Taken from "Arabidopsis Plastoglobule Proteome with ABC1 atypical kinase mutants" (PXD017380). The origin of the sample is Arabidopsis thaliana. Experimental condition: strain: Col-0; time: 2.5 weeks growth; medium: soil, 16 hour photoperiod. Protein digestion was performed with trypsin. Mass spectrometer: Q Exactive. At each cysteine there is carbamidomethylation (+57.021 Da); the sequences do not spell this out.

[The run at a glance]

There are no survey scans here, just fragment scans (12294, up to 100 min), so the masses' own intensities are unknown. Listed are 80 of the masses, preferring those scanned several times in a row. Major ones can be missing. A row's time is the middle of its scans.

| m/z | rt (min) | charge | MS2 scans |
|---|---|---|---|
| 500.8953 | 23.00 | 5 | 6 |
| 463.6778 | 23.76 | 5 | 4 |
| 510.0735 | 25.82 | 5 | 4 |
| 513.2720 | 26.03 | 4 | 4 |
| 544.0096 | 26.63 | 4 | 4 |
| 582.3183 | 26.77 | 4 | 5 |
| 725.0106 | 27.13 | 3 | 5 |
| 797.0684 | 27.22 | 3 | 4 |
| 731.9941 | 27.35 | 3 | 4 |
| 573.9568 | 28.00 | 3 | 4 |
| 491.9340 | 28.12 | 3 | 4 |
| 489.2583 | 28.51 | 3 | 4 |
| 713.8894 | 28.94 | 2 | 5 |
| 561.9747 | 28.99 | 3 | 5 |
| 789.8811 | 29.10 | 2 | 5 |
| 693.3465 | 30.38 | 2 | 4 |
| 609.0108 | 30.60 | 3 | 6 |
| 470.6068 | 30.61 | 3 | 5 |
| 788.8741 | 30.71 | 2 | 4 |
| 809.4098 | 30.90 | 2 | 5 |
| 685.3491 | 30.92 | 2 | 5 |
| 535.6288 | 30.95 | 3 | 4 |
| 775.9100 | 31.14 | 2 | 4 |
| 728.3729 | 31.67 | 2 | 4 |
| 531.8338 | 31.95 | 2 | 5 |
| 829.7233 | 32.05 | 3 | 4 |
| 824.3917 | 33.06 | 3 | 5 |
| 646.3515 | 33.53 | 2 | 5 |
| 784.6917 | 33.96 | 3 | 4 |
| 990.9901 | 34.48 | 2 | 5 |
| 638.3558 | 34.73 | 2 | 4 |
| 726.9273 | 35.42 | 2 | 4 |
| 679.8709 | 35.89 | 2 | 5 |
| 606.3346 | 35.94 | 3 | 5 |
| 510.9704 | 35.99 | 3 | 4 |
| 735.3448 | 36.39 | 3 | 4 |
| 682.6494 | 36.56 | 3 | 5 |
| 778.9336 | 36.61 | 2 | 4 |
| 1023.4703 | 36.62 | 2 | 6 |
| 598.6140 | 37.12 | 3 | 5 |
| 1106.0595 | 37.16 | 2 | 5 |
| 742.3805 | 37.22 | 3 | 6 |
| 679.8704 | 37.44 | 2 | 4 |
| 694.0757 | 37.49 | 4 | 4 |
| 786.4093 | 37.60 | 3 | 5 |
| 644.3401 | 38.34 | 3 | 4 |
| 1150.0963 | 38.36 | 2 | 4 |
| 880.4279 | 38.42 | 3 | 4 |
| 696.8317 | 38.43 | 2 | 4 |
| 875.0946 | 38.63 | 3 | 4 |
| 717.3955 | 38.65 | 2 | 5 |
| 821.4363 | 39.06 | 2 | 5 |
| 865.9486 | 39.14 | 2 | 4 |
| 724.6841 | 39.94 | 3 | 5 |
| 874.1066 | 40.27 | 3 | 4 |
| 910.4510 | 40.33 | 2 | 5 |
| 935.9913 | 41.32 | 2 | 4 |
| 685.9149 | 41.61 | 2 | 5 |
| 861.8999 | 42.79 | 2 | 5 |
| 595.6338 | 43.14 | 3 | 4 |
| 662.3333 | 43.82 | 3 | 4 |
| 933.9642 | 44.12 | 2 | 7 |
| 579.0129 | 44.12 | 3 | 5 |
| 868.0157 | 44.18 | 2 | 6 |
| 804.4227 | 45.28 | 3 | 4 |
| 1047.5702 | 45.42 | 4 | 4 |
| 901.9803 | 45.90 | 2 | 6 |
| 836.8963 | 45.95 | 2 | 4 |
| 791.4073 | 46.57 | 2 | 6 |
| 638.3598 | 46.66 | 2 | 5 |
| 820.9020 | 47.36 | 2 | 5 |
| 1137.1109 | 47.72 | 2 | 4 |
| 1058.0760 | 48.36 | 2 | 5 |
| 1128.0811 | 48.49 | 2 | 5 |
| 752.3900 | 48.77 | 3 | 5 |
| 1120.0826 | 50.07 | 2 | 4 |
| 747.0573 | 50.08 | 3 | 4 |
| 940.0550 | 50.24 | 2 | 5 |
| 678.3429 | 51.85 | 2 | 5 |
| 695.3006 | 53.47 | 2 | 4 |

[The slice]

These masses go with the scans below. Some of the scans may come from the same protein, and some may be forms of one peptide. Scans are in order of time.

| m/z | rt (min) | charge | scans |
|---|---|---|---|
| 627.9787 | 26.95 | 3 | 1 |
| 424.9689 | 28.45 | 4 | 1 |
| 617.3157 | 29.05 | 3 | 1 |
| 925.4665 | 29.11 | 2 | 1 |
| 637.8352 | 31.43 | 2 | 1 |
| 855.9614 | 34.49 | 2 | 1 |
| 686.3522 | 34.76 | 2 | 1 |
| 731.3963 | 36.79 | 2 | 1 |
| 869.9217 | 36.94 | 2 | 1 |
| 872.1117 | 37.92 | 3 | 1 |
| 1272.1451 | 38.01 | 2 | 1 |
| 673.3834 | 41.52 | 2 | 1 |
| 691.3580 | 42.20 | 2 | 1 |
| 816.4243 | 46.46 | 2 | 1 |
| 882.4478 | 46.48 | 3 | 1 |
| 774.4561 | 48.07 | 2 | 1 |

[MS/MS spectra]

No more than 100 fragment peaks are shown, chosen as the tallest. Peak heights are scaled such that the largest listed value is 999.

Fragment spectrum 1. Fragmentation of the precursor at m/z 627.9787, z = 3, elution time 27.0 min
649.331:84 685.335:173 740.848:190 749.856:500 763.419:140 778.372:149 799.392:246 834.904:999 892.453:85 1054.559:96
Interpreted peaks: 685.335 (y12++); 740.848 (y13-H2O++); 749.856 (y13++); 763.419 (y7); 799.392 (y14++); 834.904 (y15++); 1054.559 (y9)
First choice: NVAVEGEEM[+31.9898]KTTESVVK - 35%
From: Light-harvesting complex-like protein 3 isotype 1, chloroplastic (LIL3.1, Q9SYX1), if the peptide is right

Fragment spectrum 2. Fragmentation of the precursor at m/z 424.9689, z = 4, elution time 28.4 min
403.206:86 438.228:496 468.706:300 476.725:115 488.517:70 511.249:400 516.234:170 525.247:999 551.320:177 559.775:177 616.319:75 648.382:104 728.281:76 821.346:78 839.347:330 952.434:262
Interpreted peaks: 438.228 (y3); 468.706 (b9++); 516.234 (b10-H2O++); 525.247 (b10++); 551.320 (y4); 648.382 (y5); 821.346 (b8-H2O); 839.347 (b8)
First choice: AIESNDGKPLPLYQK plus an aluminium ion in place of three protons (+23.958 Da), site not determined - 40%
From: Mitochondrial dicarboxylate/tricarboxylate transporter DTC (DTC, Q9C5M0), if the peptide is right

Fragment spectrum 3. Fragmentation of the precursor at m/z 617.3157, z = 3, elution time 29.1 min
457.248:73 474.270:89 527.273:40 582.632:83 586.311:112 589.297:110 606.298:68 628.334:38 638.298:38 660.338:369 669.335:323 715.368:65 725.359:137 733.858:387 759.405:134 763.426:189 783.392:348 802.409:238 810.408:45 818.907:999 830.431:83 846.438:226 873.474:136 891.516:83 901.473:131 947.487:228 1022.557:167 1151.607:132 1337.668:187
Interpreted peaks: 660.338 (y12-H2O++); 669.335 (y12++); 733.858 (y13++); 763.426 (y7); 783.392 (y14++); 810.408 (y15-NH3++); 818.907 (y15++); 891.516 (y8); 1022.557 (y9); 1151.607 (y10); 1337.668 (y12)
First choice: NVAVEGEEMKTTESVVK - 99%
From: Light-harvesting complex-like protein 3 isotype 1, chloroplastic (LIL3.1, Q9SYX1)
Further peaks fit a co-eluting peptide: RPLSSSSSVTSVADEGIR/3 at m/z 616.66, with 474.270 (y4); 589.297 (y5); 759.405 (y7); 802.409 (b8); 846.438 (y8); 901.473 (b9); 947.487 (y9)

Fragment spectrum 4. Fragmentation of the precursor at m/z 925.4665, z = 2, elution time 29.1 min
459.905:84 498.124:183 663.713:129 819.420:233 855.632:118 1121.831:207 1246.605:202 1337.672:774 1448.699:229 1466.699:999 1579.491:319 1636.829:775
Interpreted peaks: 1337.672 (y12); 1448.699 (y13-H2O); 1466.699 (y13); 1636.829 (y15)
First choice: NVAVEGEEMKTTESVVK - 60%
From: Light-harvesting complex-like protein 3 isotype 1, chloroplastic (LIL3.1, Q9SYX1), if the peptide is right

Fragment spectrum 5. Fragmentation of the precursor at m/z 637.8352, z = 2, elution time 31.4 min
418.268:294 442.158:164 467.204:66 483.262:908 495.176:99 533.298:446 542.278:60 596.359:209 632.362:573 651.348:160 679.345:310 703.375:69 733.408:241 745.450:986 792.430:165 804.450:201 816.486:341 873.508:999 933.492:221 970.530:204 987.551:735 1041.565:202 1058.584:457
Interpreted peaks: 418.268 (y4); 442.158 (b5-NH3); 533.298 (y5); 632.362 (y6); 745.450 (y7); 816.486 (y8); 873.508 (y9); 970.530 (y10-NH3); 987.551 (y10); 1041.565 (y11-NH3); 1058.584 (y11)
First choice: TDANGALVDISAK - 99%
From: Small ribosomal subunit protein bS1c (RPS1, Q93VC7)
Further peaks fit a co-eluting peptide: DLLEAHIPPGGR/2 at m/z 637.85, with 679.345 (b6); 792.430 (b7); 804.450 (y8); 933.492 (y9)

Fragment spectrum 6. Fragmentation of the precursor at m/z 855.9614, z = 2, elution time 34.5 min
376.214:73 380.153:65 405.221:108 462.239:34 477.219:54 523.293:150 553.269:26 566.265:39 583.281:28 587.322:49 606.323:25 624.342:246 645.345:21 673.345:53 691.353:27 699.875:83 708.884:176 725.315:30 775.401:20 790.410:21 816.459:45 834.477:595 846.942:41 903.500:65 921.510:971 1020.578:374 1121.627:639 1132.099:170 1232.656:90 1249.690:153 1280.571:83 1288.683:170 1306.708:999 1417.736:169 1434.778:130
Interpreted peaks: 405.221 (b3); 462.239 (b4); 523.293 (y4); 587.322 (int. PITFQ); 606.323 (y5-H2O); 624.342 (y5); 645.345 (y12-NH3++); 673.345 (b6-H2O); 691.353 (b6); 708.884 (y13-H2O++); 790.410 (b7); 816.459 (y7-H2O); 834.477 (y7); 903.500 (y8-H2O); 921.510 (y8); 1020.578 (y9); 1121.627 (y10); 1232.656 (y11-NH3); 1249.690 (y11); 1288.683 (y12-H2O); 1306.708 (y12); 1417.736 (y13-NH3); 1434.778 (y13)
First choice: IYQGQTVSPITFQTK - 99%
From: Thiosulfate/3-mercaptopyruvate sulfurtransferase 1, mitochondrial (STR1, O64530)

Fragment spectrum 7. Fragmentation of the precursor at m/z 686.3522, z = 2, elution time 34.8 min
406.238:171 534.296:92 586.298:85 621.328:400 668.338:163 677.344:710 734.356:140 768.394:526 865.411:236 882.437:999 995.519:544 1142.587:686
Interpreted peaks: 406.238 (y4); 534.296 (y5); 586.298 (b5-H2O); 621.328 (y6); 677.344 (precursor-H2O++); 734.356 (b6-NH3); 768.394 (y7); 865.411 (y8-NH3); 882.437 (y8); 995.519 (y9); 1142.587 (y10)
First choice: QTFLNFSQTASK - 99%
From: Probable membrane metalloprotease ARASP2, chloroplastic (ARASP2, O23053)

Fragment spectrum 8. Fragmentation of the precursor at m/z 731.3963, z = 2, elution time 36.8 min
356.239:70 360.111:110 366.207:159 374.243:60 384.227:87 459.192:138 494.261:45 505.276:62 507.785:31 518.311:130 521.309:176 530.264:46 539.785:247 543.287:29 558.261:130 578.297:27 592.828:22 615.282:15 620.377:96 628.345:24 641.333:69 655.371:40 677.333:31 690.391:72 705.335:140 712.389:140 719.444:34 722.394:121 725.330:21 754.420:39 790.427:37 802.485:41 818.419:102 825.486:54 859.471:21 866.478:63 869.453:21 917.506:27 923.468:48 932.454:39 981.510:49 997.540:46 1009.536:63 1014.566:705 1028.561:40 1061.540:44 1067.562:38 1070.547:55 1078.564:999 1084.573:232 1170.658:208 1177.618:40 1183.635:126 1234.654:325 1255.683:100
Interpreted peaks: 374.243 (y3); 384.227 (b4); 459.192 (int. VPDM[+15.9949]); 507.785 (y9-CH4SO++); 521.309 (y4); 539.785 (y9++); 558.261 (int. PDM[+15.9949]VV); 578.297 (b6-H2O); 620.377 (y5); 719.444 (y6); 722.394 (precursor-H2O++); 725.330 (b7-H2O); 802.485 (y7-CH4SO); 866.478 (y7); 917.506 (y8-CH4SO); 923.468 (b9-H2O); 981.510 (y8); 1014.566 (y9-CH4SO); 1061.540 (y9-NH3); 1070.547 (b10-H2O); 1078.564 (y9); 1170.658 (y11-CH4SO); 1177.618 (y10); 1183.635 (b11-H2O); 1234.654 (y11)
First choice: QVGVPDM[+15.9949]VVFLNK - 99%
From: Elongation factor Tu, chloroplastic (TUFA, P17745)

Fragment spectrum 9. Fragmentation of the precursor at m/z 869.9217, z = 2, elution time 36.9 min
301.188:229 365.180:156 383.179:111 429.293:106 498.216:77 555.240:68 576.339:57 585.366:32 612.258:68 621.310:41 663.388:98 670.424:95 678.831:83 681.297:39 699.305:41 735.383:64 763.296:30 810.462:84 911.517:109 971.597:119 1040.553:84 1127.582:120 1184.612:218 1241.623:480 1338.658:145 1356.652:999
Interpreted peaks: 612.258 (b5); 681.297 (b6-H2O); 699.305 (b6); 1040.553 (y10); 1127.582 (y11)
First choice: M[+15.9949]SITYSAISFSGFSPK - 35%
From: APO protein 2, chloroplastic (APO2, Q8W4A5), if the peptide is right

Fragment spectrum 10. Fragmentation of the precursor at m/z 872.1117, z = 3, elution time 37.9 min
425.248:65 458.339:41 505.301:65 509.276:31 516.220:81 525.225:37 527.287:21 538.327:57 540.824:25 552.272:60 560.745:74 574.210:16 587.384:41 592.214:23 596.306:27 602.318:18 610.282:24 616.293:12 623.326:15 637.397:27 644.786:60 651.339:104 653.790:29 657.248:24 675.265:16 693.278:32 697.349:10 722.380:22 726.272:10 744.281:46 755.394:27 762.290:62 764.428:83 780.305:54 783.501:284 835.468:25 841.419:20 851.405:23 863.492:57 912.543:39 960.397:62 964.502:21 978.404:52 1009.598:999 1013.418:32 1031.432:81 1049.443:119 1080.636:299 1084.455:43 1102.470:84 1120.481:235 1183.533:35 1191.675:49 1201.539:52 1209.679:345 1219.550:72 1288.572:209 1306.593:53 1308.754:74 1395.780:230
Interpreted peaks: 458.339 (y4); 505.301 (y9++); 527.287 (int. PTAAVS); 538.327 (int. PVEVI); 540.824 (y10++); 552.272 (int. PEPVE); 574.210 (b7-H2O); 587.384 (y5); 637.397 (int. PVEVIV); 651.339 (int. PEPVEV); 675.265 (b8-H2O); 693.278 (b8); 762.290 (b9-H2O); 780.305 (b9); 783.501 (y7); 912.543 (y8); 960.397 (b11-H2O); 978.404 (b11); 1009.598 (y9); 1031.432 (b12-H2O); 1049.443 (b12); 1080.636 (y10); 1102.470 (b13-H2O); 1120.481 (b13); 1191.675 (y11-H2O); 1201.539 (b14-H2O); 1209.679 (y11); 1219.550 (b14); 1288.572 (b15-H2O); 1306.593 (b15); 1308.754 (y12); 1395.780 (y13)
First choice: ASSDSGSTSPTAAVSVEAPEPVEVIVK - 99%
From: Light-harvesting complex-like protein 3 isotype 1, chloroplastic (LIL3.1, Q9SYX1)

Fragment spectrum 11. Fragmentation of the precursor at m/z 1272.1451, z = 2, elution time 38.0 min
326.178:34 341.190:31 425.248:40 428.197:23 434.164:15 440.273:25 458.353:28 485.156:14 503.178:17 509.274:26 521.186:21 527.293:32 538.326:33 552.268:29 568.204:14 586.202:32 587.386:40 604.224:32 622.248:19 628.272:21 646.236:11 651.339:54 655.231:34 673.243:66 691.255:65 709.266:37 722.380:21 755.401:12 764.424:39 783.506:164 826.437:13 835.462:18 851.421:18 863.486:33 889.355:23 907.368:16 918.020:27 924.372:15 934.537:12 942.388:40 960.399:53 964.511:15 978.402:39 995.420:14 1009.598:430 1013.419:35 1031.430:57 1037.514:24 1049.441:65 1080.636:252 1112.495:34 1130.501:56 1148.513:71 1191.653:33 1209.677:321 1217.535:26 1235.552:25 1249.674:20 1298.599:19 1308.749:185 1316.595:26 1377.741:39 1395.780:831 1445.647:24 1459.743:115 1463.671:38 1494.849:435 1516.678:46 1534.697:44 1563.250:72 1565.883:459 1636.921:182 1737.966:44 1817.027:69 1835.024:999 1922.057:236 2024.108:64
Relative to scan 10, the neutral mass is about 71.04 Da lighter. Recurring here: scan 10's y7, y9, y10, y11, y12 and y13. Shifted by that mass: scan 10's b9 to 709.266 (b8 here), b11 to 907.368 (b10 here), b12 to 978.402 (b11 here), b13 to 1049.441 (b12 here), b14 to 1148.513 (b13 here).
Interpreted peaks: 503.178 (b6-H2O); 521.186 (b6); 538.326 (int. PVEVI); 552.268 (int. PEPVE); 604.224 (b7-H2O); 651.339 (int. PEPVEV); 691.255 (b8-H2O); 709.266 (b8); 783.506 (y7); 889.355 (b10-H2O); 907.368 (b10); 918.020 (y18++); 960.399 (b11-H2O); 978.402 (b11); 1009.598 (y9); 1031.430 (b12-H2O); 1049.441 (b12); 1080.636 (y10); 1130.501 (b13-H2O); 1148.513 (b13); 1209.677 (y11); 1217.535 (b14-H2O); 1235.552 (b14); 1308.749 (y12); 1316.595 (b15-H2O); 1395.780 (y13); 1445.647 (b16-H2O); 1463.671 (b16); 1494.849 (y14); 1516.678 (b17-H2O); 1534.697 (b17); 1565.883 (y15); 1636.921 (y16); 1737.966 (y17); 1817.027 (y18-H2O); 1835.024 (y18); 1922.057 (y19)
First choice: SSDSGSTSPTAAVSVEAPEPVEVIVK - 99%
From: Light-harvesting complex-like protein 3 isotype 1, chloroplastic (LIL3.1, Q9SYX1)

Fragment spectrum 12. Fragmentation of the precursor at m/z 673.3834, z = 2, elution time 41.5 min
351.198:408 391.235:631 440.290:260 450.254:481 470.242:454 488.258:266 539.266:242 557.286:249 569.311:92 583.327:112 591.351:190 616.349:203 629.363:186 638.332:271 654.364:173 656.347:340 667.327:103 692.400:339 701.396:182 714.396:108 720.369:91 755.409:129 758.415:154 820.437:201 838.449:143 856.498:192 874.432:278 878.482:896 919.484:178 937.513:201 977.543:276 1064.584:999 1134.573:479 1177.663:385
Interpreted peaks: 351.198 (b4-H2O); 391.235 (y3); 583.327 (int. PISVW); 591.351 (y5); 654.364 (b6); 692.400 (y6); 755.409 (b7); 838.449 (b8-H2O); 878.482 (y7); 937.513 (b9-H2O); 977.543 (y8); 1064.584 (y9); 1177.663 (y10)
First choice: APISVWTTVKPF - 99%
From: Mitochondrial dicarboxylate/tricarboxylate transporter DTC (DTC, Q9C5M0)

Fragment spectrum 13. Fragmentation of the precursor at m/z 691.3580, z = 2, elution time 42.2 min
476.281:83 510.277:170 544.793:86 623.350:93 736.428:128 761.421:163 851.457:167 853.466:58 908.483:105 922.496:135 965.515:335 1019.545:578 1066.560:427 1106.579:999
Interpreted peaks: 510.277 (y9++); 544.793 (y10-H2O++); 623.350 (y5); 736.428 (y6); 851.457 (y7); 922.496 (y8); 1019.545 (y9); 1106.579 (y10)
First choice: FQSPADIFSEIK - 99%
From: Peroxisomal membrane 22 kDa (Mpv17/PMP22) family protein (AXX17_At4g04210, A0A178V7R3)

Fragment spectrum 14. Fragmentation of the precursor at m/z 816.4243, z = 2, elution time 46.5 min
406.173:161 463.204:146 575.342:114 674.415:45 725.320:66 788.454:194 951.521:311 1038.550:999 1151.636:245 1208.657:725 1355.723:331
Interpreted peaks: 406.173 (b3-H2O); 463.204 (b4-H2O); 575.342 (y5); 674.415 (y6); 788.454 (y7); 951.521 (y8); 1038.550 (y9); 1151.636 (y10); 1208.657 (y11); 1355.723 (y12)
First choice: EFFGLSYNVLDSLK - 99%
From: Probable membrane metalloprotease ARASP2, chloroplastic (ARASP2, O23053)

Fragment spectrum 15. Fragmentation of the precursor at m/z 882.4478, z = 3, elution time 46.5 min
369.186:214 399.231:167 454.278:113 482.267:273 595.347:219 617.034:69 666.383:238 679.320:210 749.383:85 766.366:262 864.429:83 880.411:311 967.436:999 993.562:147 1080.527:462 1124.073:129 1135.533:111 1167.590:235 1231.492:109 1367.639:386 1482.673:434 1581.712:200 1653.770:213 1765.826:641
Interpreted peaks: 399.231 (b4); 482.267 (int. PGDVI); 595.347 (int. PGDVIL); 679.320 (y7); 749.383 (b8-H2O); 766.366 (y8); 880.411 (y9); 967.436 (y10); 993.562 (b10); 1080.527 (y11); 1124.073 (y23++); 1367.639 (y14); 1482.673 (y15); 1581.712 (y16); 1765.826 (y18)
First choice: DGLLPGDVILAVDGTELSNSGSDSVSK - 90%
From: Probable membrane metalloprotease ARASP2, chloroplastic (ARASP2, O23053)

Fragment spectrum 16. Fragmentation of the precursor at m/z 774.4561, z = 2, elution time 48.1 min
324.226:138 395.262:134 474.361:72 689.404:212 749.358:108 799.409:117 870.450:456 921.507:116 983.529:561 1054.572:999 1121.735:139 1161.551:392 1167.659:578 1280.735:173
Interpreted peaks: 689.404 (y12++); 799.409 (y6); 870.450 (y7); 983.529 (y8); 1054.572 (y9); 1167.659 (y10); 1280.735 (y11)
First choice: VAPLLALANYIAYR - 99%
From: Heterodimeric geranylgeranyl pyrophosphate synthase large subunit 1, chloroplastic (GGPPS1, P34802)

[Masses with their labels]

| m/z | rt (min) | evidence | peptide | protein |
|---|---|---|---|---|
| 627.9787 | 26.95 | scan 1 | NVAVEGEEM[+31.9898]KTTESVVK (only a guess) | LIL3.1, if the peptide is right |
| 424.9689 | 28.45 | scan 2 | AIESNDGKPLPLYQK + an aluminium ion in place of three protons (+23.958 Da) (site open) (only a guess) | DTC, if the peptide is right |
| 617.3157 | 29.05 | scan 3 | NVAVEGEEMKTTESVVK | LIL3.1 |
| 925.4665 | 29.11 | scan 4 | NVAVEGEEMKTTESVVK (uncertain) | LIL3.1, if the peptide is right |
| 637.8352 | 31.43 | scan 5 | TDANGALVDISAK | RPS1 |
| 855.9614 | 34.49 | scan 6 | IYQGQTVSPITFQTK | STR1 |
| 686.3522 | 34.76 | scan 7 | QTFLNFSQTASK | ARASP2 |
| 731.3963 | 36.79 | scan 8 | QVGVPDM[+15.9949]VVFLNK | TUFA |
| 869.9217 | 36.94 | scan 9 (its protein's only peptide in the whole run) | M[+15.9949]SITYSAISFSGFSPK (only a guess) | APO2, if the peptide is right (rests on one peptide) |
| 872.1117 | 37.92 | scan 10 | ASSDSGSTSPTAAVSVEAPEPVEVIVK | LIL3.1 |
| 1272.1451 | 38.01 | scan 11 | SSDSGSTSPTAAVSVEAPEPVEVIVK | LIL3.1 |
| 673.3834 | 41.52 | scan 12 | APISVWTTVKPF | DTC |
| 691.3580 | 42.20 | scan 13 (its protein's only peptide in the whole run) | FQSPADIFSEIK | Peroxisomal membrane 22 kDa (Mpv17/PMP22) family protein (A0A178V7R3) (rests on one peptide) |
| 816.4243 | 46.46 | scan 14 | EFFGLSYNVLDSLK | ARASP2 |
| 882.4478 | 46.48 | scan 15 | DGLLPGDVILAVDGTELSNSGSDSVSK | ARASP2 |
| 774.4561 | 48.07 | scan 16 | VAPLLALANYIAYR | GGPPS1 |

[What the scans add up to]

- Scans 3, 10 and 11: 3 peptides of Light-harvesting complex-like protein 3 isotype 1, chloroplastic (LIL3.1, Q9SYX1). These scans cover residues 40-66 and 85-101 of its 262 residues. Scans 1 and 4 may belong here too.
- Scans 7, 14 and 15: 3 peptides of Probable membrane metalloprotease ARASP2, chloroplastic (ARASP2, O23053). These scans cover residues 221-247 and 315-340 of its 441 residues.